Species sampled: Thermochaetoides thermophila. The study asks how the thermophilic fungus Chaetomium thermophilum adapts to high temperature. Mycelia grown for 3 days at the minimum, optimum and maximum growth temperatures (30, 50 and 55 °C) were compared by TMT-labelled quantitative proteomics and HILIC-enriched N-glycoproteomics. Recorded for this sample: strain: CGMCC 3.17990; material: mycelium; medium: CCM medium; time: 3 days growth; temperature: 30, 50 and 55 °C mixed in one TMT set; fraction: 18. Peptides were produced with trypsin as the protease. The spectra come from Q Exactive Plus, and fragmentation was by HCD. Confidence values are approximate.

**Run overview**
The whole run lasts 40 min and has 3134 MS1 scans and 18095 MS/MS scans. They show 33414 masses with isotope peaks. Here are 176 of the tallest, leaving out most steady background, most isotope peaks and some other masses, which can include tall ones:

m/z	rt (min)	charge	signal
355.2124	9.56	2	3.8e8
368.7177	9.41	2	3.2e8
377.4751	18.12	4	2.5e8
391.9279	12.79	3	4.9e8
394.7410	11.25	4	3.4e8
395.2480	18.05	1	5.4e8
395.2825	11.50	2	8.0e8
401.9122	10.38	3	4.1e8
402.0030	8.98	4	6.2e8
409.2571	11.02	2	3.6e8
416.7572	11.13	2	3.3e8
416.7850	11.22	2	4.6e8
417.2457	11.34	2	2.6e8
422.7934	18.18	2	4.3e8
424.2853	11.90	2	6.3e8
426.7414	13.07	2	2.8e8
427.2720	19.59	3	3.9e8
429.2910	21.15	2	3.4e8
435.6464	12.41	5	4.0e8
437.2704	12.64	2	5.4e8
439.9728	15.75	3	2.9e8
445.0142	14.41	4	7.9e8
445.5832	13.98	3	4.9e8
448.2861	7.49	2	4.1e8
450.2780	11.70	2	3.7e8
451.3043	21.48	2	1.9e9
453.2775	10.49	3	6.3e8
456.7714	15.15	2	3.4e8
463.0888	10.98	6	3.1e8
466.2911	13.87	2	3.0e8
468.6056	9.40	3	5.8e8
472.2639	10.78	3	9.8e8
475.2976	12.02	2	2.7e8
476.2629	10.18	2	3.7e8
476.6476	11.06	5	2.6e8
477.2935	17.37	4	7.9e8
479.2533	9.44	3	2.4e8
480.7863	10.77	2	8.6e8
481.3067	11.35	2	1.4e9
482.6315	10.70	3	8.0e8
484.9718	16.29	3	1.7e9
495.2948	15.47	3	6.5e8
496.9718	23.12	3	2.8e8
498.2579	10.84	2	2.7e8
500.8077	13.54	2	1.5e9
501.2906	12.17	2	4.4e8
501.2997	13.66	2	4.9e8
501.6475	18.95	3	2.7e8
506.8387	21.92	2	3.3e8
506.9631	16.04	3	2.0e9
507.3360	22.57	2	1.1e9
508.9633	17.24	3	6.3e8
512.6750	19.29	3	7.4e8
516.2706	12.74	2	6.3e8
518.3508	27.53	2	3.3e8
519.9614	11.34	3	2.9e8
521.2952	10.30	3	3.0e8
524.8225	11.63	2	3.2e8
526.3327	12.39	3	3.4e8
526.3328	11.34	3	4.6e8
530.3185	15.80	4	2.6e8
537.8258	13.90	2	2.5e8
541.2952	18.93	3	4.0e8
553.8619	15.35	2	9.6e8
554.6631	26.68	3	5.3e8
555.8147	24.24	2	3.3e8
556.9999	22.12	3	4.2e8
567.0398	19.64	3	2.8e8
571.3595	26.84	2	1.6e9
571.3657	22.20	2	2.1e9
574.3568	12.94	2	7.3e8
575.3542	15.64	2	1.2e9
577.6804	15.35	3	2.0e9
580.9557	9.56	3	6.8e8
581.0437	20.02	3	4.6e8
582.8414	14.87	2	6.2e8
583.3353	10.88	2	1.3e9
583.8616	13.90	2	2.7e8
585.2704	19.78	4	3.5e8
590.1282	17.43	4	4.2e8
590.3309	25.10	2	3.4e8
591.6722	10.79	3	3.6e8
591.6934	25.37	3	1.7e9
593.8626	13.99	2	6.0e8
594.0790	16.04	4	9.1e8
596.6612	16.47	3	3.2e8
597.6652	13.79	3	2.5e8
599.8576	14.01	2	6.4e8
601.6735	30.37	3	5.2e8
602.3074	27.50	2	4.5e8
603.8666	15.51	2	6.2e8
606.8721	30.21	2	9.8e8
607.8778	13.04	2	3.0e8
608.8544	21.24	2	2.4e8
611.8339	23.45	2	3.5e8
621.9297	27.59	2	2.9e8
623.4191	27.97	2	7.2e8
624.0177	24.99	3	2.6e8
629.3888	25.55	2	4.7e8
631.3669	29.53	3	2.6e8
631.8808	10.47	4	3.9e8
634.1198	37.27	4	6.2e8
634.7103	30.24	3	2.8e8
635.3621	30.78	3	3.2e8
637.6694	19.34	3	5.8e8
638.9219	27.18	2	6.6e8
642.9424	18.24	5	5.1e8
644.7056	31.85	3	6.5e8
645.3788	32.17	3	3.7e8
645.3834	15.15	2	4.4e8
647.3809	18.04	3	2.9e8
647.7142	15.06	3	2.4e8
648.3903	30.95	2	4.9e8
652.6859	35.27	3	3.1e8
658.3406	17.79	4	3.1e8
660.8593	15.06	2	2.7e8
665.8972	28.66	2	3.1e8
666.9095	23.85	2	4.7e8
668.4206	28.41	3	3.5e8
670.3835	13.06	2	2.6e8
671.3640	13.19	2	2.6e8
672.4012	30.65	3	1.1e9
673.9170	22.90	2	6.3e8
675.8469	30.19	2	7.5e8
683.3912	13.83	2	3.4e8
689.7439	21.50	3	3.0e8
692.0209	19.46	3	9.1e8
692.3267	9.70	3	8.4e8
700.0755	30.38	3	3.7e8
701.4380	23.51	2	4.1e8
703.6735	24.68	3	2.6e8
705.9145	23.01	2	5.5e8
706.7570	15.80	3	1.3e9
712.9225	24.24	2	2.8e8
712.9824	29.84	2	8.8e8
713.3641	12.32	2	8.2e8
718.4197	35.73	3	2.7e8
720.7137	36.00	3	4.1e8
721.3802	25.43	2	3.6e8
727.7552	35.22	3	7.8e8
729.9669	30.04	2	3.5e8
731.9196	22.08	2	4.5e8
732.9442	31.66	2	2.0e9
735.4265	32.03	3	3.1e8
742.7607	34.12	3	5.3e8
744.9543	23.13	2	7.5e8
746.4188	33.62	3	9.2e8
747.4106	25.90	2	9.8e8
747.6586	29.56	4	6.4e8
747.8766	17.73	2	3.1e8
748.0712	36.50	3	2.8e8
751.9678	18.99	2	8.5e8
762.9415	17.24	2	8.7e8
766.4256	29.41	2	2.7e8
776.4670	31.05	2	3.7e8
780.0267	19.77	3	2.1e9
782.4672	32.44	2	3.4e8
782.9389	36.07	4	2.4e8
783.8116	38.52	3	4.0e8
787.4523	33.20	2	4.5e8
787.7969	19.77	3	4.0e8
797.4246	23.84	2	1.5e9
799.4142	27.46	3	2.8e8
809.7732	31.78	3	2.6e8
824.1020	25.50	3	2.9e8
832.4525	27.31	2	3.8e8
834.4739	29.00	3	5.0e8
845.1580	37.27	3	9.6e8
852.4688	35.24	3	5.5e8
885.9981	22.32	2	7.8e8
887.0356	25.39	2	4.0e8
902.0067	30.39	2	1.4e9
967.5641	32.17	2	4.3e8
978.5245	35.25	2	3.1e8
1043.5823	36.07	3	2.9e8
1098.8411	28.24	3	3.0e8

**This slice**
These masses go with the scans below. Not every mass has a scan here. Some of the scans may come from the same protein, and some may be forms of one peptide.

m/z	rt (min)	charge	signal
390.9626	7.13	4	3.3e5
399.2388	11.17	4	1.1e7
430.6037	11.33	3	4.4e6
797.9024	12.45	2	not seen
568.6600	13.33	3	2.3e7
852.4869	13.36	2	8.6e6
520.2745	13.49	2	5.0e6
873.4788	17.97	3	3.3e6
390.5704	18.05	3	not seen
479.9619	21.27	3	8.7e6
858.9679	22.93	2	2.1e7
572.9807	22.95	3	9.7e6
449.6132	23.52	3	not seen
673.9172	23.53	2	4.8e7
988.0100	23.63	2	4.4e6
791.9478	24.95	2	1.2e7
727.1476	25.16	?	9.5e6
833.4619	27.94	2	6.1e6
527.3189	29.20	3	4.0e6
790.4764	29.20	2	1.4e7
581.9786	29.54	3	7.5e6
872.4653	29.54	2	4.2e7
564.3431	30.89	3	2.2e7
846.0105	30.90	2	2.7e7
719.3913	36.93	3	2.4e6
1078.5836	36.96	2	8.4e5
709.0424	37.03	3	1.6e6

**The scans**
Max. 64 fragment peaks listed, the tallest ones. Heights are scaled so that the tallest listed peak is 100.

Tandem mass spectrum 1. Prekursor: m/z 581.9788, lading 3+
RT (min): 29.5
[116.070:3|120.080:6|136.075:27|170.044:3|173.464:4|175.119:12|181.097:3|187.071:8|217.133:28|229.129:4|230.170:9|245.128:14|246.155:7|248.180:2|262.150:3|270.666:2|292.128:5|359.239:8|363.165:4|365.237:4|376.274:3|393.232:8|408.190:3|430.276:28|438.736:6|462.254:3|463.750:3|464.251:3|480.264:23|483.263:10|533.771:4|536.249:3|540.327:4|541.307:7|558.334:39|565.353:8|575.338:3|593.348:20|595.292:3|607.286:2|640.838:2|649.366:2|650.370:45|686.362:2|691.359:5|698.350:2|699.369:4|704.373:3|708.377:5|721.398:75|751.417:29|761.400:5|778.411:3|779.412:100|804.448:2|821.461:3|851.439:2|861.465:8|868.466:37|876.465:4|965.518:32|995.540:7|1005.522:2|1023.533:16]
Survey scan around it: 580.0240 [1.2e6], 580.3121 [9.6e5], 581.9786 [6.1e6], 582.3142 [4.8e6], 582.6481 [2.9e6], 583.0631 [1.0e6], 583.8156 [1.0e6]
Match: (tmt)-YSIGEPFYQAIAR, 99%
Source protein: Sterol 24-C-methyltransferase (CTHT_0006340, G0RYD9, Chaetomium thermophilum)
Peak identities: 175.119 = y1 | 246.155 = y2 | 359.239 = y3 | 430.276 = y4 | 558.334 = y5 | 721.398 = y6 | 868.466 = y7 | 965.518 = y8 | 483.263 = y8^2 | 393.232 = b1 | 480.264 = b2 | 593.348 = b3 | 650.370 = b4 | 779.412 = b5 | 876.465 = b6 | 1023.533 = b7 | 229.129 = y2-NH3 | 541.307 = y5-NH3 | 704.373 = y6-NH3 | 851.439 = y7-NH3 | 462.254 = b2-H2O | 575.338 = b3-H2O | 761.400 = b5-H2O | 1005.522 = b7-H2O | 365.237 = a1 | 565.353 = a3 | 751.417 = a5 | 995.540 = a7 | 187.071 = internal GE | 217.133 = internal PF-CO | 245.128 = internal PF | 292.128 = internal YQ | 363.165 = internal YQA | 408.190 = internal PFY | 536.249 = internal PFYQ | 607.286 = internal PFYQA | 120.080 = Imm-F | 136.075 = Imm-Y | 230.170 = tag ion

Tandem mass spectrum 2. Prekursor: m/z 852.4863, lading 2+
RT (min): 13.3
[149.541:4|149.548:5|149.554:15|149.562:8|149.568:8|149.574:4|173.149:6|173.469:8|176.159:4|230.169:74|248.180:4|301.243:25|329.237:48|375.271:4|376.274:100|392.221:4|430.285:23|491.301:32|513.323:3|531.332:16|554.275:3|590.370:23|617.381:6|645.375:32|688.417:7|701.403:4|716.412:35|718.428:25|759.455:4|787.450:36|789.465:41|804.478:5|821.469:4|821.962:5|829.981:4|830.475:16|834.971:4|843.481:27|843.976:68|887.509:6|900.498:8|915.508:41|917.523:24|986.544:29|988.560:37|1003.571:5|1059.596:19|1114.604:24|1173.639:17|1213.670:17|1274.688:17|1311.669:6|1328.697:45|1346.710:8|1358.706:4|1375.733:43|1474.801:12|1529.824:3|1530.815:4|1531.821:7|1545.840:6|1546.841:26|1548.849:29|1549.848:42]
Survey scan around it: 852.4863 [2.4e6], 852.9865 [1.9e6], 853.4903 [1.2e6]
Match: (tmt)-VTTNAAQAQVDK(tmt), 99%
Source protein: Pyruvate dehydrogenase E1 component subunit alpha, mitochondrial (CTHT_0069820, G0SHF3, Chaetomium thermophilum)
Peak identities: 376.274 = y1 | 491.301 = y2 | 590.370 = y3 | 718.428 = y4 | 789.465 = y5 | 917.523 = y6 | 988.560 = y7 | 1059.596 = y8 | 1173.639 = y9 | 1274.688 = y10 | 1375.733 = y11 | 329.237 = b1 | 430.285 = b2 | 531.332 = b3 | 645.375 = b4 | 716.412 = b5 | 787.450 = b6 | 915.508 = b7 | 986.544 = b8 | 1114.604 = b9 | 1213.670 = b10 | 1328.697 = b11 | 701.403 = y4-NH3 | 900.498 = y6-NH3 | 1358.706 = y11-NH3 | 513.323 = b3-H2O | 1311.669 = b11-NH3 | 301.243 = a1 | 617.381 = a4 | 688.417 = a5 | 759.455 = a6 | 887.509 = a7 | 843.481 = prec-H2O^2 | 843.976 = prec-NH3^2 | 230.169 = tag ion

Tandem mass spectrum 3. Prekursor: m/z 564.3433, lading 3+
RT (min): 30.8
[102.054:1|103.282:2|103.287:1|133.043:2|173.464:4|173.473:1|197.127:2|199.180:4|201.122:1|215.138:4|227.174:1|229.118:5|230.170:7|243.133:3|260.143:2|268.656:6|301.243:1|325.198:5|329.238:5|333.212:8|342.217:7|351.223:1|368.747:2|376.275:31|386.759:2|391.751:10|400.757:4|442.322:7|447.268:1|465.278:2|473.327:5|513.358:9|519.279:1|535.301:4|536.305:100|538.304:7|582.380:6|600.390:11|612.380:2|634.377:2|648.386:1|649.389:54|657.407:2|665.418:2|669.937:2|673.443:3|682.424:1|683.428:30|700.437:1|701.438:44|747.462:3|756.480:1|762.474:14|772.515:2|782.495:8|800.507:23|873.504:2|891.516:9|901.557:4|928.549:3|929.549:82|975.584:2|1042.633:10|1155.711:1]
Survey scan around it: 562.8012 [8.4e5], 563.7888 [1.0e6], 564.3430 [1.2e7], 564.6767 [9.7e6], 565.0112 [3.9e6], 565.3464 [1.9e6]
Match: (tmt)-VIASTVEILC(cam)K(tmt), 99%
Source protein: Ca3427-like PBP 2 domain-containing protein (CTHT_0050400, G0SD13, Chaetomium thermophilum)
Peak identities: 376.275 = y1 | 536.305 = y2 | 268.656 = y2^2 | 649.389 = y3 | 325.198 = y3^2 | 762.474 = y4 | 891.516 = y5 | 329.238 = b1 | 442.322 = b2 | 513.358 = b3 | 600.390 = b4 | 701.438 = b5 | 800.507 = b6 | 929.549 = b7 | 1042.633 = b8 | 1155.711 = b9 | 519.279 = y2-NH3 | 260.143 = y2-NH3^2 | 873.504 = y5-H2O | 582.380 = b4-H2O | 683.428 = b5-H2O | 782.495 = b6-H2O | 301.243 = a1 | 673.443 = a5 | 772.515 = a6 | 901.557 = a7 | 199.180 = internal IL-CO | 201.122 = internal TV | 215.138 = internal EI-CO | 227.174 = internal IL | 229.118 = internal VE | 243.133 = internal EI | 102.054 = Imm-E | 133.043 = Imm-C(cam) | 230.170 = tag ion

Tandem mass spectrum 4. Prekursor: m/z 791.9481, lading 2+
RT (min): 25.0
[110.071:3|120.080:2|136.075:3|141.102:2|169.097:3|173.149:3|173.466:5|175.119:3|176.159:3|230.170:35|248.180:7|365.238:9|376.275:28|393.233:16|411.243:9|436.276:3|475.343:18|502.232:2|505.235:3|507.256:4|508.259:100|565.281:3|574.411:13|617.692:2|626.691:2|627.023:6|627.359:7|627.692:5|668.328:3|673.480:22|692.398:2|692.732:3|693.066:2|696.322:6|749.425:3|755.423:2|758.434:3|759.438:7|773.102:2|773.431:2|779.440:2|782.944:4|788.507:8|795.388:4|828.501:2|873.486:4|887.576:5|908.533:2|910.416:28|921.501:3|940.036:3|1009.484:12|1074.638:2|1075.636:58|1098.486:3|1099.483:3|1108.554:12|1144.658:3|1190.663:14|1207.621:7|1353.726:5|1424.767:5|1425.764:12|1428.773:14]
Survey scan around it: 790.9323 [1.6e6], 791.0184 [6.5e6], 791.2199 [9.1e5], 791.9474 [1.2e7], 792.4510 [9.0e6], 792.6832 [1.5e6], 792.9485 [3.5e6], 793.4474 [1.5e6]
Match: (tmt)-YN(deam)GMVDVVVK(tmt), 99%
Source protein: Putative mitochondrial 2-oxodicarboxylate carrier protein (CTHT_0042330, G0SAH7, Chaetomium thermophilum)
Peak identities: 376.275 = y1 | 475.343 = y2 | 574.411 = y3 | 673.480 = y4 | 788.507 = y5 | 887.576 = y6 | 1075.636 = y8 | 1190.663 = y9 | 393.233 = b1 | 508.259 = b2 | 565.281 = b3 | 696.322 = b4 | 795.388 = b5 | 910.416 = b6 | 1009.484 = b7 | 1108.554 = b8 | 1207.621 = b9 | 365.238 = a1 | 668.328 = a4 | 782.944 = prec-H2O^2 | 136.075 = Imm-Y | 230.170 = tag ion

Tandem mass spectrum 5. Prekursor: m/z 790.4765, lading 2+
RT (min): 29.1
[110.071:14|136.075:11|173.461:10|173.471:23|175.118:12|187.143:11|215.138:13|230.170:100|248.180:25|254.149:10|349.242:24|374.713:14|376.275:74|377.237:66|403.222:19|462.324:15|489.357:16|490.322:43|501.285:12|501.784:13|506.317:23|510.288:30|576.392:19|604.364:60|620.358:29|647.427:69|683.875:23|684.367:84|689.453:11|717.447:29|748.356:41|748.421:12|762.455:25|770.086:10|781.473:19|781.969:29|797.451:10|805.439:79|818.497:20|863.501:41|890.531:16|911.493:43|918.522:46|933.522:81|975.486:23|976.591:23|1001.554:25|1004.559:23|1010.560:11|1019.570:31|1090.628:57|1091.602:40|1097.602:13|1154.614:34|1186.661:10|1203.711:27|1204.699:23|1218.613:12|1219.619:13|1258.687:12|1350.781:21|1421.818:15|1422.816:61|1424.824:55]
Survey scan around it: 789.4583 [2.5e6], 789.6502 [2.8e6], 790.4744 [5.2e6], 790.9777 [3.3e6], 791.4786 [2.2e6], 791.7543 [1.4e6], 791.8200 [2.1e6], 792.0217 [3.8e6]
Match: (tmt)-FINLTDASIK(tmt), 99%
Source protein: PH domain-containing protein (CTHT_0009680, G0S0E0, Chaetomium thermophilum)
Peak identities: 376.275 = y1 | 489.357 = y2 | 576.392 = y3 | 647.427 = y4 | 762.455 = y5 | 863.501 = y6 | 976.591 = y7 | 1090.628 = y8 | 1203.711 = y9 | 377.237 = b1 | 490.322 = b2 | 604.364 = b3 | 717.447 = b4 | 818.497 = b5 | 933.522 = b6 | 1004.559 = b7 | 1186.661 = b9-H2O | 349.242 = a1 | 462.324 = a2 | 689.453 = a4 | 781.473 = prec-H2O^2 | 781.969 = prec-NH3^2 | 187.143 = internal LT-CO | 215.138 = internal LT | 230.170 = tag ion

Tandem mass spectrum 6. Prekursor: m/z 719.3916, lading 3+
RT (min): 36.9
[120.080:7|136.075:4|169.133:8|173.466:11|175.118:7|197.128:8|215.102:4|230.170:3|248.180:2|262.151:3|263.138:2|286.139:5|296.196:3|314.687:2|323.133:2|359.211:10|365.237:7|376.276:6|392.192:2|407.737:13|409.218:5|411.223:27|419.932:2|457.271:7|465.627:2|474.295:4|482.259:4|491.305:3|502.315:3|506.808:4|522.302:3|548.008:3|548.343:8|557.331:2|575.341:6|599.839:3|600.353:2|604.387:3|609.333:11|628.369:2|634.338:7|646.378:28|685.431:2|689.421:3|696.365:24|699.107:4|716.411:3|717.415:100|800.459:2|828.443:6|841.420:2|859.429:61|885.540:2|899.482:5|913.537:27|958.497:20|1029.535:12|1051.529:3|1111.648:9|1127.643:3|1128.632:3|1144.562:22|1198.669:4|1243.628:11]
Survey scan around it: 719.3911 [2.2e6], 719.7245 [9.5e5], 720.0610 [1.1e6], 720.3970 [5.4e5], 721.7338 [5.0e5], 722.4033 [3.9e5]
Match: (tmt)-MITAAPVVDAVYSSLFSR, 99%
Source protein: RNA splicing factor (Pad-1)-like protein (CTHT_0006960, G0RYJ9, Chaetomium thermophilum)
Peak identities: 175.118 = y1 | 262.151 = y2 | 409.218 = y3 | 522.302 = y4 | 609.333 = y5 | 696.365 = y6 | 859.429 = y7 | 958.497 = y8 | 1029.535 = y9 | 1144.562 = y10 | 1243.628 = y11 | 474.295 = b2 | 575.341 = b3 | 646.378 = b4 | 717.415 = b5 | 913.537 = b7 | 1198.669 = b10 | 392.192 = y3-NH3 | 841.420 = y7-H2O | 557.331 = b3-H2O | 628.369 = b4-H2O | 689.421 = a5 | 885.540 = a7 | 169.133 = internal PV-CO | 197.128 = internal PV | 215.102 = internal VD | 263.138 = internal VY | 286.139 = internal VDA | 296.196 = internal PVV | 411.223 = internal PVVD | 482.259 = internal PVVDA | 120.080 = Imm-F | 136.075 = Imm-Y | 230.170 = tag ion

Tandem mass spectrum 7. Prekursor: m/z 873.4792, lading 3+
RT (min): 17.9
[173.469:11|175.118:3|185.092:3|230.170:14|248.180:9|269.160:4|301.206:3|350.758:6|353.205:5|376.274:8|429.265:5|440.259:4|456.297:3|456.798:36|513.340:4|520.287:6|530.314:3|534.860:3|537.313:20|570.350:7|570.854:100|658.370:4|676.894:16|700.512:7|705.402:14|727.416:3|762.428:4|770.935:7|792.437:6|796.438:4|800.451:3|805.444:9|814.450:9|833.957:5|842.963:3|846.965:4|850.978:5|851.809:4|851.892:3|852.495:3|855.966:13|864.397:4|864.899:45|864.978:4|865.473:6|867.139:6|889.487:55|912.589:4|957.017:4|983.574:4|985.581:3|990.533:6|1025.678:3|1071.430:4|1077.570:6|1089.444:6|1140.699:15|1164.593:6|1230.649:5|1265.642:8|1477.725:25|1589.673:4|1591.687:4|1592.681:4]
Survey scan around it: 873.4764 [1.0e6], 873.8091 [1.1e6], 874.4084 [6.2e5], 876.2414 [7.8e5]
Match: (tmt)-LK(tmt)PDLDPDTSSTPSPAPPPAR picked at isotope +1, 99%
Source protein: PH domain-containing protein (CTHT_0009680, G0S0E0, Chaetomium thermophilum)
Peak identities: 175.118 = y1 | 440.259 = y4 | 537.313 = y5 | 269.160 = y5^2 | 705.402 = y7 | 353.205 = y7^2 | 792.437 = y8 | 889.487 = y9 | 990.533 = y10 | 1077.570 = y11 | 1164.593 = y12 | 1265.642 = y13 | 1477.725 = y15 | 700.512 = b2 | 350.758 = b2^2 | 912.589 = b4 | 456.798 = b4^2 | 1025.678 = b5 | 513.340 = b5^2 | 1140.699 = b6 | 570.854 = b6^2 | 676.894 = b8^2 | 727.416 = b9^2 | 770.935 = b10^2 | 814.450 = b11^2 | 864.978 = b12^2 | 957.017 = b14^2 | 520.287 = y5-NH3 | 805.444 = b11-H2O^2 | 855.966 = b12-H2O^2 | 867.139 = prec-H2O^3 | 185.092 = internal PS | 230.170 = tag ion | 865.473 = b12^2 iso1

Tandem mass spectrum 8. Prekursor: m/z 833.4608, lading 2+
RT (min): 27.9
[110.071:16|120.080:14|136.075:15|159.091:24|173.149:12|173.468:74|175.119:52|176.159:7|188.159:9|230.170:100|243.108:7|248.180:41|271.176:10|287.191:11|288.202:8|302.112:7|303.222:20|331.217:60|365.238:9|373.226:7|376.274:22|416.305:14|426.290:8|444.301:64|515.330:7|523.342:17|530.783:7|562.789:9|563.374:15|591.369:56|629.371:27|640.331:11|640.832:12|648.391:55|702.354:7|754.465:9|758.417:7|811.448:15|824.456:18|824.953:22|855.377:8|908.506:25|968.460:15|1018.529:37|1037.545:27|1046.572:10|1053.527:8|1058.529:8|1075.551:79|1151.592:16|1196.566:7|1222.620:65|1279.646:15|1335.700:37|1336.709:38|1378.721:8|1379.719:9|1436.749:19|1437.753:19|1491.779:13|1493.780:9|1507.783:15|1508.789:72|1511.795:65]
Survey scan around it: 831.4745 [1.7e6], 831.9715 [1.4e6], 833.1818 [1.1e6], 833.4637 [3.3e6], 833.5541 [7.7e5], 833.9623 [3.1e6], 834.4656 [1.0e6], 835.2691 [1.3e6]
Match: (tmt)-TLFGPYENQVLR, 99%
Source protein: VLRF1 domain-containing protein (CTHT_0008230, G0S001, Chaetomium thermophilum)
Peak identities: 175.119 = y1 | 288.202 = y2 | 515.330 = y4 | 629.371 = y5 | 758.417 = y6 | 1018.529 = y8 | 1075.551 = y9 | 1222.620 = y10 | 1335.700 = y11 | 331.217 = b1 | 444.301 = b2 | 591.369 = b3 | 648.391 = b4 | 908.506 = b6 | 1037.545 = b7 | 1151.592 = b8 | 1279.646 = b9 | 1378.721 = b10 | 271.176 = y2-NH3 | 1058.529 = y9-NH3 | 426.290 = b2-H2O | 303.222 = a1 | 416.305 = a2 | 563.374 = a3 | 824.456 = prec-H2O^2 | 824.953 = prec-NH3^2 | 243.108 = internal NQ | 120.080 = Imm-F | 136.075 = Imm-Y | 230.170 = tag ion | 1336.709 = y11 iso1 | 1379.719 = b10 iso1

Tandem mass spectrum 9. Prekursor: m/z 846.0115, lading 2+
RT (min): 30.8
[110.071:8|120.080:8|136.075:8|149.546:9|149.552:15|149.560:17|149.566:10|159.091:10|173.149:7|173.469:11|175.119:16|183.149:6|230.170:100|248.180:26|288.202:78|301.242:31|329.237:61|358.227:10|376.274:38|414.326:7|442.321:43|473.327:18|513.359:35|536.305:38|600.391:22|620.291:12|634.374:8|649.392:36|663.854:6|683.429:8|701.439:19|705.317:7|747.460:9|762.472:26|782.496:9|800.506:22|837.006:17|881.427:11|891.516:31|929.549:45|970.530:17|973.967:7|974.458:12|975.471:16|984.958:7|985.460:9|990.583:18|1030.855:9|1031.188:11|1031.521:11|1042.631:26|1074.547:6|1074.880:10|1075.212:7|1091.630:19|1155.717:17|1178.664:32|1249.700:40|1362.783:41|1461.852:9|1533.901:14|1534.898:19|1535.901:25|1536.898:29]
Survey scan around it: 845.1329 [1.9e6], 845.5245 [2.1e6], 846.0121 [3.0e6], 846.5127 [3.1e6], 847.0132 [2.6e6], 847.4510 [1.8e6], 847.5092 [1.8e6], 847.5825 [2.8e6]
Same neutral mass as scan 3, at another charge and at about the same time. Shared peaks include scan 3's b7, b8, b9, y1, y2, y3, y4 and y5.
Match: (tmt)-VIASTVEILC(cam)K(tmt), 99%
Source protein: Ca3427-like PBP 2 domain-containing protein (CTHT_0050400, G0SD13, Chaetomium thermophilum)
Peak identities: 376.274 = y1 | 536.305 = y2 | 649.392 = y3 | 762.472 = y4 | 891.516 = y5 | 990.583 = y6 | 1091.630 = y7 | 1178.664 = y8 | 1249.700 = y9 | 1362.783 = y10 | 329.237 = b1 | 442.321 = b2 | 513.359 = b3 | 600.391 = b4 | 701.439 = b5 | 800.506 = b6 | 929.549 = b7 | 1042.631 = b8 | 1155.717 = b9 | 683.429 = b5-H2O | 782.496 = b6-H2O | 301.242 = a1 | 414.326 = a2 | 837.006 = prec-H2O^2 | 230.170 = tag ion

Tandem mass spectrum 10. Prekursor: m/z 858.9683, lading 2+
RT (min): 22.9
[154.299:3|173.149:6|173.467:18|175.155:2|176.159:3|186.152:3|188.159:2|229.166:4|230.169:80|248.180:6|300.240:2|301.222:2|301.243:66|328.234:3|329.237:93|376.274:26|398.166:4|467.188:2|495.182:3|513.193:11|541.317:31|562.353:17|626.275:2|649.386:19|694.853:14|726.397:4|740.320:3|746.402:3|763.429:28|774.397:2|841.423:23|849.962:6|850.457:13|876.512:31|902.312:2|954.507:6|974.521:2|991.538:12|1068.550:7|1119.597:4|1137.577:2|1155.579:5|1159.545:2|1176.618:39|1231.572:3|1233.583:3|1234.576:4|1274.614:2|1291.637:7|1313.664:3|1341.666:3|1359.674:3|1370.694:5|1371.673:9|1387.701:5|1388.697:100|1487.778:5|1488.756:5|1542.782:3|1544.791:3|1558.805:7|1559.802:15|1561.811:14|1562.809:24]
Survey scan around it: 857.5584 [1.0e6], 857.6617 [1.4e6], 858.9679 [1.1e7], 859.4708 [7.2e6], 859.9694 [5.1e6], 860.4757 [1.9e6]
Match: (tmt)-VPDGQDINSWK(tmt), 99%
Source protein: lytic cellulose monooxygenase (C4-dehydrogenating) (CTHT_0007530, G0RYQ6, Chaetomium thermophilum)
Peak identities: 376.274 = y1 | 562.353 = y2 | 649.386 = y3 | 763.429 = y4 | 876.512 = y5 | 991.538 = y6 | 1119.597 = y7 | 1176.618 = y8 | 1291.637 = y9 | 1388.697 = y10 | 694.853 = y10^2 | 329.237 = b1 | 541.317 = b3 | 726.397 = b5 | 841.423 = b6 | 954.507 = b7 | 1068.550 = b8 | 1155.579 = b9 | 1341.666 = b10 | 746.402 = y4-NH3 | 1274.614 = y9-NH3 | 1370.694 = y10-H2O | 1371.673 = y10-NH3 | 1137.577 = b9-H2O | 301.243 = a1 | 1313.664 = a10 | 849.962 = prec-H2O^2 | 850.457 = prec-NH3^2 | 398.166 = internal PDGQ | 513.193 = internal PDGQD | 626.275 = internal PDGQDI | 230.169 = tag ion

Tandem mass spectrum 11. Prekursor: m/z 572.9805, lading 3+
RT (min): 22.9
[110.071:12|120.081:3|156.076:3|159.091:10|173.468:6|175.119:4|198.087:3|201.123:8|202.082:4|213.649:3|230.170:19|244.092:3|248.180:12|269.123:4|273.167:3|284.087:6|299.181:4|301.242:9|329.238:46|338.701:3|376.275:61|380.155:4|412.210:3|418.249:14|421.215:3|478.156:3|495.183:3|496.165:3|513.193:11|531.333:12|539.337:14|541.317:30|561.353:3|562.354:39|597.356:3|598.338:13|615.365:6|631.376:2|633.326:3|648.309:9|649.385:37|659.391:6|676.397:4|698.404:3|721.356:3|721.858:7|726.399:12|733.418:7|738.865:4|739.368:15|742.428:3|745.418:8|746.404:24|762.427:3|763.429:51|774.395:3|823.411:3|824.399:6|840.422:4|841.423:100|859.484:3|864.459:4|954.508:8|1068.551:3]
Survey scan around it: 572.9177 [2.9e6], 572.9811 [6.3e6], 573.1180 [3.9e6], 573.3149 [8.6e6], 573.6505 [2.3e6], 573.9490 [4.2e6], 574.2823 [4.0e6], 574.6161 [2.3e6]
The same neutral mass as scan 10, at another charge and at about the same time. Recurring here: that scan's b5, b6, b7, b8, y1, y2, y3 and y4.
Match: (tmt)-VPDGQDINSWK(tmt), 99%
Source protein: lytic cellulose monooxygenase (C4-dehydrogenating) (CTHT_0007530, G0RYQ6, Chaetomium thermophilum)
Peak identities: 376.275 = y1 | 562.354 = y2 | 649.385 = y3 | 763.429 = y4 | 329.238 = b1 | 541.317 = b3 | 598.338 = b4 | 726.399 = b5 | 841.423 = b6 | 954.508 = b7 | 1068.551 = b8 | 273.167 = y2-NH3^2 | 631.376 = y3-H2O | 745.418 = y4-H2O | 746.404 = y4-NH3 | 859.484 = y5-NH3 | 823.411 = b6-H2O | 824.399 = b6-NH3 | 301.242 = a1 | 698.404 = a5 | 202.082 = internal NS | 244.092 = internal QD | 513.193 = internal PDGQD | 159.091 = Imm-W | 230.170 = tag ion

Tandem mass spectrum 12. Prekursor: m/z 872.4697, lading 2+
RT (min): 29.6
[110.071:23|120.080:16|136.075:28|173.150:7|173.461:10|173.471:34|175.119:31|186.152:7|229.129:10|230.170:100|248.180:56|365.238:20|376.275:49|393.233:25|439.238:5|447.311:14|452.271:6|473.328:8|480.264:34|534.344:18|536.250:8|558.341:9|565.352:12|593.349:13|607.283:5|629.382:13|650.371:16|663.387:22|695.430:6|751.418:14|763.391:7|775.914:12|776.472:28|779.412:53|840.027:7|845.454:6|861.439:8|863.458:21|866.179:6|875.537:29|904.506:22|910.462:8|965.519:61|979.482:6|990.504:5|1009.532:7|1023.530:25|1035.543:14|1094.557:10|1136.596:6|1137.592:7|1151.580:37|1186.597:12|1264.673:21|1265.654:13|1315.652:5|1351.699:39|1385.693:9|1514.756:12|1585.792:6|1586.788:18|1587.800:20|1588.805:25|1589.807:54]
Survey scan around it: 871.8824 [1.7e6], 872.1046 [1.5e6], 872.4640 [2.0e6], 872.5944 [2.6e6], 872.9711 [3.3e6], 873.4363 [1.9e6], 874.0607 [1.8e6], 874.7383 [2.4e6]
Same neutral mass as scan 1, in a different charge state and at about the same time. Recurring here: scan 1's b1, b2, b3, b4, b5, b7, y1 and y8.
Match: (tmt)-YSIGEPFYQAIAR, 99%
Source protein: Sterol 24-C-methyltransferase (CTHT_0006340, G0RYD9, Chaetomium thermophilum)
Peak identities: 175.119 = y1 | 965.519 = y8 | 1094.557 = y9 | 1151.580 = y10 | 1264.673 = y11 | 1351.699 = y12 | 393.233 = b1 | 480.264 = b2 | 593.349 = b3 | 650.371 = b4 | 779.412 = b5 | 1023.530 = b7 | 1186.597 = b8 | 1385.693 = b10 | 229.129 = y2-NH3 | 365.238 = a1 | 452.271 = a2 | 565.352 = a3 | 751.418 = a5 | 863.458 = prec-H2O^2 | 536.250 = internal PFYQ | 607.283 = internal PFYQA | 120.080 = Imm-F | 136.075 = Imm-Y | 230.170 = tag ion

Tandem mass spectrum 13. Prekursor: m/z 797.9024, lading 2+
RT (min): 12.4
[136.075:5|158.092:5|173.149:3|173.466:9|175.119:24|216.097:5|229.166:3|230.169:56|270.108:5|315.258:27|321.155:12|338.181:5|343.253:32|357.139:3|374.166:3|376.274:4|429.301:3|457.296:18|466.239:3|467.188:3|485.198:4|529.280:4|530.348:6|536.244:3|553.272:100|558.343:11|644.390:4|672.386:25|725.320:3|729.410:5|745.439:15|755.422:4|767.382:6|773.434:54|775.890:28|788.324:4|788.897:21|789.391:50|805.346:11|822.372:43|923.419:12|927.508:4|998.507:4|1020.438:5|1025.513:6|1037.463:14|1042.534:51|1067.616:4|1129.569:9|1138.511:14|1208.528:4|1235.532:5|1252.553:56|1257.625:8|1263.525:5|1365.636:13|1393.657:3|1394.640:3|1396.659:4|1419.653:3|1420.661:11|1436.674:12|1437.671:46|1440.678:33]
Match: (tmt)-INTNTPGDSQYR, 99%
Source protein: Phospholipase (CTHT_0038480, G0S8L2, Chaetomium thermophilum)
Peak identities: 175.119 = y1 | 338.181 = y2 | 466.239 = y3 | 553.272 = y4 | 725.320 = y6 | 822.372 = y7 | 923.419 = y8 | 1037.463 = y9 | 1138.511 = y10 | 1252.553 = y11 | 343.253 = b1 | 457.296 = b2 | 558.343 = b3 | 672.386 = b4 | 773.434 = b5 | 927.508 = b7 | 1042.534 = b8 | 1129.569 = b9 | 1257.625 = b10 | 158.092 = y1-NH3 | 321.155 = y2-NH3 | 536.244 = y4-NH3 | 805.346 = y7-NH3 | 1020.438 = y9-NH3 | 1235.532 = y11-NH3 | 755.422 = b5-H2O | 1025.513 = b8-NH3 | 315.258 = a1 | 429.301 = a2 | 530.348 = a3 | 644.390 = a4 | 745.439 = a5 | 788.897 = prec-H2O^2 | 789.391 = prec-NH3^2 | 216.097 = internal NT | 270.108 = internal PGD | 357.139 = internal PGDS | 485.198 = internal PGDSQ | 136.075 = Imm-Y | 230.169 = tag ion

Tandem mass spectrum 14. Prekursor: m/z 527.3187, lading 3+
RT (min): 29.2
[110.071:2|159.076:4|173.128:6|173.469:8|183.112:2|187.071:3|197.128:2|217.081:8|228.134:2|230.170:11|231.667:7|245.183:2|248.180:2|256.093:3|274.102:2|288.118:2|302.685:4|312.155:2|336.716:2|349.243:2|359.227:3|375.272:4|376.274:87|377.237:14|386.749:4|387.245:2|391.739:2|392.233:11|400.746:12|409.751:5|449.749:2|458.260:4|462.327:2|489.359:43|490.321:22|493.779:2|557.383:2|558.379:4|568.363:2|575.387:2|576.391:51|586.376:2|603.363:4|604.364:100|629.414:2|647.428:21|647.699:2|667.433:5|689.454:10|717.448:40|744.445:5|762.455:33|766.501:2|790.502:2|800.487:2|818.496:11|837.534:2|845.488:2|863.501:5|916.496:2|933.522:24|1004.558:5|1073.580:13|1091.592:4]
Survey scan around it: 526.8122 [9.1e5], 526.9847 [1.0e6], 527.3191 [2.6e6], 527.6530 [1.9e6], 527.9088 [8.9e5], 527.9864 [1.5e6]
Same neutral mass as scan 5, in a different charge state and at about the same time. Shared peaks include that scan's b6, b7, y1, y2, y3, y4, y5 and y6.
Match: (tmt)-FINLTDASIK(tmt), 99%
Source protein: PH domain-containing protein (CTHT_0009680, G0S0E0, Chaetomium thermophilum)
Peak identities: 376.274 = y1 | 489.359 = y2 | 245.183 = y2^2 | 576.391 = y3 | 647.428 = y4 | 762.455 = y5 | 863.501 = y6 | 377.237 = b1 | 490.321 = b2 | 604.364 = b3 | 717.448 = b4 | 818.496 = b5 | 933.522 = b6 | 1004.558 = b7 | 1091.592 = b8 | 558.379 = y3-H2O | 629.414 = y4-H2O | 744.445 = y5-H2O | 845.488 = y6-H2O | 800.487 = b5-H2O | 916.496 = b6-NH3 | 1073.580 = b8-H2O | 349.243 = a1 | 462.327 = a2 | 689.454 = a4 | 790.502 = a5 | 159.076 = internal AS | 187.071 = internal DA | 217.081 = internal TD | 228.134 = internal IN | 256.093 = internal DAS-H2O | 274.102 = internal DAS | 288.118 = internal TDA | 230.170 = tag ion

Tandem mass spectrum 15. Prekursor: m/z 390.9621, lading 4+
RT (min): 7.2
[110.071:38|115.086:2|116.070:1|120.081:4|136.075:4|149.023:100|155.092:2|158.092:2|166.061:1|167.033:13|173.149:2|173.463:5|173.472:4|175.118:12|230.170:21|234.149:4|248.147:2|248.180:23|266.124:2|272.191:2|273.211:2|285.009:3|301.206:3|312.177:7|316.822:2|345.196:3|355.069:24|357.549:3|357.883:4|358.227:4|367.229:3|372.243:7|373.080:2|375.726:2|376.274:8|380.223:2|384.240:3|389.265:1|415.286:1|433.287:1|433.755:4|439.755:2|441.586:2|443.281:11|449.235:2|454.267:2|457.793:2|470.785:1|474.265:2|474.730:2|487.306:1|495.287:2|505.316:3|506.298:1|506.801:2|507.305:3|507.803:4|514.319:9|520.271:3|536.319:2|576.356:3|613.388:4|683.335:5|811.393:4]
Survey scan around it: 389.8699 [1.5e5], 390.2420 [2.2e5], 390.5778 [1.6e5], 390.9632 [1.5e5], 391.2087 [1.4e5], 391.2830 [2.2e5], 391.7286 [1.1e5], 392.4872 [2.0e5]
Match: (tmt)-AAAAVHQYAHHR, 99%
Source protein: PH domain-containing protein (CTHT_0009680, G0S0E0, Chaetomium thermophilum)
Peak identities: 175.118 = y1 | 312.177 = y2 | 449.235 = y3 | 520.271 = y4 | 683.335 = y5 | 811.393 = y6 | 474.730 = y7^2 | 316.822 = y7^3 | 301.206 = b1 | 372.243 = b2 | 443.281 = b3 | 514.319 = b4 | 613.388 = b5 | 375.726 = b6^2 | 439.755 = b7^2 | 158.092 = y1-NH3 | 273.211 = a1 | 415.286 = a3 | 110.071 = Imm-H | 136.075 = Imm-Y | 230.170 = tag ion

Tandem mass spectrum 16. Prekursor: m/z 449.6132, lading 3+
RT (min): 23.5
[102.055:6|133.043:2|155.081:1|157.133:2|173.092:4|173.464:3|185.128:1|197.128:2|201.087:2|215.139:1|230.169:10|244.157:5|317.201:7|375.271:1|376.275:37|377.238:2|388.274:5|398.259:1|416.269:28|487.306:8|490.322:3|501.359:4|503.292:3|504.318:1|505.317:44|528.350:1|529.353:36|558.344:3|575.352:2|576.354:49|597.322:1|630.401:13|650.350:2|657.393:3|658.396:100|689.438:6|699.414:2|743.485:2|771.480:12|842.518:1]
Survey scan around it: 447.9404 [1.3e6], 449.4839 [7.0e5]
Match: (tmt)-SVLEIAEK(tmt), 99%
Source protein: Twinfilin (CTHT_0021560, G0S3K3, Chaetomium thermophilum)
Peak identities: 376.275 = y1 | 505.317 = y2 | 576.354 = y3 | 689.438 = y4 | 317.201 = b1 | 416.269 = b2 | 529.353 = b3 | 658.396 = b4 | 771.480 = b5 | 842.518 = b6 | 487.306 = y2-H2O | 244.157 = y2-H2O^2 | 558.344 = y3-H2O | 398.259 = b2-H2O | 388.274 = a2 | 501.359 = a3 | 630.401 = a4 | 743.485 = a5 | 157.133 = internal IA-CO | 173.092 = internal AE-CO | 185.128 = internal IA | 201.087 = internal AE | 102.055 = Imm-E | 230.169 = tag ion

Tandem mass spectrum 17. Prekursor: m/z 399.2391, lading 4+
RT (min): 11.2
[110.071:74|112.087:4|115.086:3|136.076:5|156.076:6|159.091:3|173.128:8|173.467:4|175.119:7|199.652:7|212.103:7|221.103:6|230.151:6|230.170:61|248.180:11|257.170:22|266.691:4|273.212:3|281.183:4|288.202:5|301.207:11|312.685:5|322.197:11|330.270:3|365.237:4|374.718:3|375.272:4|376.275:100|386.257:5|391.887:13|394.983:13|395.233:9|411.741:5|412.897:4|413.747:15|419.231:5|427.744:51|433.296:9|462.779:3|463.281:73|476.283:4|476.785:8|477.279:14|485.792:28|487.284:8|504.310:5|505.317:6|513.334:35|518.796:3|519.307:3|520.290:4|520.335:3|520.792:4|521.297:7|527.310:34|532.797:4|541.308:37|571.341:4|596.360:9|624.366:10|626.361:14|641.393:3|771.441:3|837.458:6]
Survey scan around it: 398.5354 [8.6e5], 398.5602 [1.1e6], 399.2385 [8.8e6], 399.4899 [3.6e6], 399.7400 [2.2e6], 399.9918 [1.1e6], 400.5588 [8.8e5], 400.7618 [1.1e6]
Match: (tmt)-AWRPNVQHK(tmt), 99%
Source protein: Large ribosomal subunit protein bL28m (CTHT_0000620, G0RYU6, Chaetomium thermophilum)
Peak identities: 376.275 = y1 | 513.334 = y2 | 257.170 = y2^2 | 641.393 = y3 | 476.283 = y6^2 | 301.207 = b1 | 487.284 = b2 | 322.197 = b3^2 | 427.744 = b5^2 | 477.279 = b6^2 | 541.308 = b7^2 | 624.366 = y3-NH3 | 312.685 = y3-NH3^2 | 626.361 = b3-NH3 | 837.458 = b5-NH3 | 419.231 = b5-NH3^2 | 532.797 = b7-NH3^2 | 273.212 = a1 | 394.983 = prec-NH3^4 | 212.103 = internal PN | 110.071 = Imm-H | 112.087 = Imm-R-NH3 | 159.091 = Imm-W | 230.170 = tag ion | 395.233 = prec-NH3^4 iso1

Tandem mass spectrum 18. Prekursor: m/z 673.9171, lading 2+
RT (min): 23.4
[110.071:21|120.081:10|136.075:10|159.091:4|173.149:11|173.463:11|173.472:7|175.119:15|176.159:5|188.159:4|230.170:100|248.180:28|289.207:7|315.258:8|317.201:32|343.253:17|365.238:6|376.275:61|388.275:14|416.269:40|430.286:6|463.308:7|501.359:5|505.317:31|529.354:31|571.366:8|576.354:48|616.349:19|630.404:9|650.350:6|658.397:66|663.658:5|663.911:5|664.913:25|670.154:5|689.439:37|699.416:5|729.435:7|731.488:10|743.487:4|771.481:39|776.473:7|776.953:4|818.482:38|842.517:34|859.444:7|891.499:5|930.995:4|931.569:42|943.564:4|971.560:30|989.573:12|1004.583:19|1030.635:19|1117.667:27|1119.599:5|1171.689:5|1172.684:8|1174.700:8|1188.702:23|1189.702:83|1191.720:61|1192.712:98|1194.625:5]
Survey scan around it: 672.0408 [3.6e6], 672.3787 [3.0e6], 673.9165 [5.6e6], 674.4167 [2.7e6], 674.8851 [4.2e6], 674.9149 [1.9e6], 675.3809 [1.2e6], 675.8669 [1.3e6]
Same neutral mass as scan 16, at another charge and at about the same time. The peaks in common include scan 16's b3, b4, b5, b6, y1, y2, y3 and y4.
Match: (tmt)-SVLEIAEK(tmt), 99%
Source protein: Twinfilin (CTHT_0021560, G0S3K3, Chaetomium thermophilum)
Peak identities: 376.275 = y1 | 505.317 = y2 | 576.354 = y3 | 689.439 = y4 | 818.482 = y5 | 931.569 = y6 | 1030.635 = y7 | 317.201 = b1 | 416.269 = b2 | 529.354 = b3 | 658.397 = b4 | 771.481 = b5 | 842.517 = b6 | 971.560 = b7 | 289.207 = a1 | 388.275 = a2 | 501.359 = a3 | 630.404 = a4 | 743.487 = a5 | 943.564 = a7 | 664.913 = prec-H2O^2 | 230.170 = tag ion
Probable second peptide in the scan: (tmt)-IIDGITEK(tmt)/2 at m/z 673.92, with 571.366 = b3 | 776.473 = y5 | 891.499 = y6 | 1004.583 = y7

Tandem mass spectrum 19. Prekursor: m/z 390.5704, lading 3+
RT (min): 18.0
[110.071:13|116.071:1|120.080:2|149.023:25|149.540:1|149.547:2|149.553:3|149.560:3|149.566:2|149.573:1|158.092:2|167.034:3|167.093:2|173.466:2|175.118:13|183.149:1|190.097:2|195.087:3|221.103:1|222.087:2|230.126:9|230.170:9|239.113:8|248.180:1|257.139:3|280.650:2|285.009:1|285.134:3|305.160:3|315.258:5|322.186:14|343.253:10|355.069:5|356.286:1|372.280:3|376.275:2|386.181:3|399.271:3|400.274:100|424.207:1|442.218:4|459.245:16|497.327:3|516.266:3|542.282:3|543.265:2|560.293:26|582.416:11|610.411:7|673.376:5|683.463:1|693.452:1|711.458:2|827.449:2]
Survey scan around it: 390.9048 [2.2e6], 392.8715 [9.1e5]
Match: (tmt)-LGPITHFR, 99%
Source protein: Mitochondrial thiamine pyrophosphate carrier 1 (CTHT_0045240, G0S9B6, Chaetomium thermophilum)
Peak identities: 175.118 = y1 | 322.186 = y2 | 459.245 = y3 | 230.126 = y3^2 | 560.293 = y4 | 280.650 = y4^2 | 673.376 = y5 | 827.449 = y7 | 343.253 = b1 | 400.274 = b2 | 497.327 = b3 | 610.411 = b4 | 711.458 = b5 | 158.092 = y1-NH3 | 305.160 = y2-NH3 | 442.218 = y3-NH3 | 542.282 = y4-H2O | 543.265 = y4-NH3 | 693.452 = b5-H2O | 315.258 = a1 | 372.280 = a2 | 582.416 = a4 | 683.463 = a5 | 221.103 = internal TH-H2O | 239.113 = internal TH | 257.139 = internal HF-CO | 285.134 = internal HF | 386.181 = internal THF | 110.071 = Imm-H | 120.080 = Imm-F | 230.170 = tag ion

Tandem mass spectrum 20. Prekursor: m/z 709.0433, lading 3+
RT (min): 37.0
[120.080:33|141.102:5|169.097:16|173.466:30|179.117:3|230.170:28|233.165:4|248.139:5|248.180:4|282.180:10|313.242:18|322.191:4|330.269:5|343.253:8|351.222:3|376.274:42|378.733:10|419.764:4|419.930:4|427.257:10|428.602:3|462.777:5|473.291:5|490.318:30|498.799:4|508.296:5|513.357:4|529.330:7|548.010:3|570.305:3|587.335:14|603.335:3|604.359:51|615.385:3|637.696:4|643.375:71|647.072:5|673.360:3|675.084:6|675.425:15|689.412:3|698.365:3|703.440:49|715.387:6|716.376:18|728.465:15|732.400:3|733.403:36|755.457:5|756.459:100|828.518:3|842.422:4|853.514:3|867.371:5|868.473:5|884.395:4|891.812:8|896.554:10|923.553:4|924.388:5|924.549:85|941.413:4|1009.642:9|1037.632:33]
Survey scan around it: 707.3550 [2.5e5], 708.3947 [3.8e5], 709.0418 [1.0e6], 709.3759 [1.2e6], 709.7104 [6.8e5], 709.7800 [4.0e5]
Match: (tmt)-LWNLPALFGC(triox)ENNK(tmt), 90%
Source protein: Pyruvate dehydrogenase E1 component subunit alpha, mitochondrial (CTHT_0069820, G0SHF3, Chaetomium thermophilum)
Peak identities: 376.274 = y1 | 490.318 = y2 | 604.359 = y3 | 733.403 = y4 | 884.395 = y5 | 941.413 = y6 | 343.253 = b1 | 529.330 = b2 | 643.375 = b3 | 756.459 = b4 | 853.514 = b5 | 924.549 = b6 | 1037.632 = b7 | 473.291 = y2-NH3 | 587.335 = y3-NH3 | 715.387 = y4-H2O | 716.376 = y4-NH3 | 867.371 = y5-NH3 | 924.388 = y6-NH3 | 615.385 = a3 | 728.465 = a4 | 896.554 = a6 | 1009.642 = a7 | 141.102 = internal PA-CO | 169.097 = internal PA | 282.180 = internal LPA | 120.080 = Imm-F | 230.170 = tag ion

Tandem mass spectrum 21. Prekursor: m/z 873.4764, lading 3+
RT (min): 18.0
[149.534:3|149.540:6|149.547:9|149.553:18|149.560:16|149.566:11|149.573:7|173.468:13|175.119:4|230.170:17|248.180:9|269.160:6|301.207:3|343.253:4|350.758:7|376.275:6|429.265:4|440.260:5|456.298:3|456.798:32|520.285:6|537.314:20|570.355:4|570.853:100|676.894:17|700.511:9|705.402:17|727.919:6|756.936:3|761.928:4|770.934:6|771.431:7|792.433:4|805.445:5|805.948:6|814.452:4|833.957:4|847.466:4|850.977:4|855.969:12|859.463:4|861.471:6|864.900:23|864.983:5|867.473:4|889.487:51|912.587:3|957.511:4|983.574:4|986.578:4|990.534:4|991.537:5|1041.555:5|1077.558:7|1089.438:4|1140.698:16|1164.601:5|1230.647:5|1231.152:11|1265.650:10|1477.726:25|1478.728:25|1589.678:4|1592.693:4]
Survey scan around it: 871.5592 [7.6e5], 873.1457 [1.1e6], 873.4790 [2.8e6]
Match: (tmt)-LK(tmt)PDLDPDTSSTPSPAPPPAR picked at isotope +1, 99%
Source protein: PH domain-containing protein (CTHT_0009680, G0S0E0, Chaetomium thermophilum)
Peak identities: 175.119 = y1 | 440.260 = y4 | 537.314 = y5 | 269.160 = y5^2 | 705.402 = y7 | 792.433 = y8 | 889.487 = y9 | 990.534 = y10 | 1077.558 = y11 | 1164.601 = y12 | 1265.650 = y13 | 1477.726 = y15 | 343.253 = b1 | 700.511 = b2 | 350.758 = b2^2 | 912.587 = b4 | 456.798 = b4^2 | 1140.698 = b6 | 570.853 = b6^2 | 676.894 = b8^2 | 770.934 = b10^2 | 814.452 = b11^2 | 520.285 = y5-NH3 | 761.928 = b10-H2O^2 | 805.445 = b11-H2O^2 | 855.969 = b12-H2O^2 | 867.473 = prec-NH3^3 | 230.170 = tag ion | 771.431 = b10^2 iso1 | 805.948 = b11-H2O^2 iso1 | 991.537 = y10 iso1 | 1478.728 = y15 iso1

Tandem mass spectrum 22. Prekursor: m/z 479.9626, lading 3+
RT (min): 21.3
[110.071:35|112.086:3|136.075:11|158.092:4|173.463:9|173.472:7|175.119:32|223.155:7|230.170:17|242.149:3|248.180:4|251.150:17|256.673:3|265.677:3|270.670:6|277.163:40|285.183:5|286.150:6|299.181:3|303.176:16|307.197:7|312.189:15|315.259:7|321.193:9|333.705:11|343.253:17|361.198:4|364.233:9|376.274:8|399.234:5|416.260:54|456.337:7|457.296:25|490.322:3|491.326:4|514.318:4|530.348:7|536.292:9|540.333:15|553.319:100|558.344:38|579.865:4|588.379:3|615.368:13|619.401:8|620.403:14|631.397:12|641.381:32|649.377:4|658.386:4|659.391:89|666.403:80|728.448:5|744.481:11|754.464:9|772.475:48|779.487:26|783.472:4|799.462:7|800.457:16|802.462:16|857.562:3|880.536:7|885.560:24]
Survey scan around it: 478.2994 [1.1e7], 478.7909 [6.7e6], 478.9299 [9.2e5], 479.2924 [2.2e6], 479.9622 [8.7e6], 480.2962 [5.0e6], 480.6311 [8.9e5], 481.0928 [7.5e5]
Match: (tmt)-LNTTILHLQR, 99%
Source protein: GTP-binding protein (CTHT_0024310, G0S5C4, Chaetomium thermophilum)
Peak identities: 175.119 = y1 | 303.176 = y2 | 416.260 = y3 | 553.319 = y4 | 277.163 = y4^2 | 666.403 = y5 | 333.705 = y5^2 | 779.487 = y6 | 880.536 = y7 | 343.253 = b1 | 457.296 = b2 | 558.344 = b3 | 659.391 = b4 | 772.475 = b5 | 885.560 = b6 | 158.092 = y1-NH3 | 286.150 = y2-NH3 | 399.234 = y3-NH3 | 536.292 = y4-NH3 | 649.377 = y5-NH3 | 540.333 = b3-H2O | 641.381 = b4-H2O | 754.464 = b5-H2O | 315.259 = a1 | 530.348 = a3 | 631.397 = a4 | 744.481 = a5 | 857.562 = a6 | 223.155 = internal LH-CO | 242.149 = internal LQ | 251.150 = internal LH | 364.233 = internal ILH | 110.071 = Imm-H | 112.086 = Imm-R-NH3 | 230.170 = tag ion

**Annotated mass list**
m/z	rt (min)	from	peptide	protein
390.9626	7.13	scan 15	(tmt)-AAAAVHQYAHHR	PH domain-containing protein (G0S0E0)
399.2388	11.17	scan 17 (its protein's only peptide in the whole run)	(tmt)-AWRPNVQHK(tmt)	Large ribosomal subunit protein bL28m (G0RYU6) (rests on one peptide)
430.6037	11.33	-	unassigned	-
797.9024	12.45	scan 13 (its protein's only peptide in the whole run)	(tmt)-INTNTPGDSQYR	Phospholipase (G0S8L2) (rests on one peptide)
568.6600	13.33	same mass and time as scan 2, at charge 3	(tmt)-VTTNAAQAQVDK(tmt)	CTHT_0069820
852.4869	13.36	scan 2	(tmt)-VTTNAAQAQVDK(tmt)	CTHT_0069820
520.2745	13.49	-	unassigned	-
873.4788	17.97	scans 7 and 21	(tmt)-LK(tmt)PDLDPDTSSTPSPAPPPAR picked at isotope +1	PH domain-containing protein (G0S0E0)
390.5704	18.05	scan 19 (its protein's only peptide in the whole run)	(tmt)-LGPITHFR	Mitochondrial thiamine pyrophosphate carrier 1 (G0S9B6) (rests on one peptide)
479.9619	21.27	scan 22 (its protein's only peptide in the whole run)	(tmt)-LNTTILHLQR	GTP-binding protein (G0S5C4) (rests on one peptide)
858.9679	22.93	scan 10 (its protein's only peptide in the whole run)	(tmt)-VPDGQDINSWK(tmt)	lytic cellulose monooxygenase (C4-dehydrogenating) (G0RYQ6) (rests on one peptide)
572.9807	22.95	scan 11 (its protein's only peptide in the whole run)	(tmt)-VPDGQDINSWK(tmt)	lytic cellulose monooxygenase (C4-dehydrogenating) (G0RYQ6) (rests on one peptide)
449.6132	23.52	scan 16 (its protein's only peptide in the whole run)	(tmt)-SVLEIAEK(tmt)	Twinfilin (G0S3K3) (rests on one peptide)
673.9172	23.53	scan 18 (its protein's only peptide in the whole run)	(tmt)-SVLEIAEK(tmt)	Twinfilin (G0S3K3) (rests on one peptide)
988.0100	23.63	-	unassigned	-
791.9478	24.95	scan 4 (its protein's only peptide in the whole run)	(tmt)-YN(deam)GMVDVVVK(tmt)	Putative mitochondrial 2-oxodicarboxylate carrier protein (G0SAH7) (rests on one peptide)
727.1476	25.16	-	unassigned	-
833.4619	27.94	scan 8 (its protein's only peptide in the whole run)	(tmt)-TLFGPYENQVLR	VLRF1 domain-containing protein (G0S001) (rests on one peptide)
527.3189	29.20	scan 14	(tmt)-FINLTDASIK(tmt)	PH domain-containing protein (G0S0E0)
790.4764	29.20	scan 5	(tmt)-FINLTDASIK(tmt)	PH domain-containing protein (G0S0E0)
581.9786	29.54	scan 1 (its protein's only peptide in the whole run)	(tmt)-YSIGEPFYQAIAR	Sterol 24-C-methyltransferase (G0RYD9) (rests on one peptide)
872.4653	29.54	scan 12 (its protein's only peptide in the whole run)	(tmt)-YSIGEPFYQAIAR	Sterol 24-C-methyltransferase (G0RYD9) (rests on one peptide)
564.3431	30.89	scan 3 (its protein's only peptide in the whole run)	(tmt)-VIASTVEILC(cam)K(tmt)	Ca3427-like PBP 2 domain-containing protein (G0SD13) (rests on one peptide)
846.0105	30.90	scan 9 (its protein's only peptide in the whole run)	(tmt)-VIASTVEILC(cam)K(tmt)	Ca3427-like PBP 2 domain-containing protein (G0SD13) (rests on one peptide)
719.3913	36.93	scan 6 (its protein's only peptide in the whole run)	(tmt)-MITAAPVVDAVYSSLFSR	RNA splicing factor (Pad-1)-like protein (G0RYJ9) (rests on one peptide)
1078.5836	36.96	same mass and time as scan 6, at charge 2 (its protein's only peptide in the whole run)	(tmt)-MITAAPVVDAVYSSLFSR	RNA splicing factor (Pad-1)-like protein (G0RYJ9) (rests on one peptide)
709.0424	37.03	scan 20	(tmt)-LWNLPALFGC(triox)ENNK(tmt)	CTHT_0069820

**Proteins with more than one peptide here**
- Scans 2 and 20: 2 peptides of Pyruvate dehydrogenase E1 component subunit alpha, mitochondrial (CTHT_0069820, G0SHF3, Chaetomium thermophilum). These scans cover residues 30-41 and 232-245 of its 411 residues.
- Scans 5, 7, 14, 15 and 21: 3 peptides of PH domain-containing protein (CTHT_0009680, G0S0E0, Chaetomium thermophilum). These scans cover residues 74-94, 234-243 and 1079-1090 of its 1393 residues.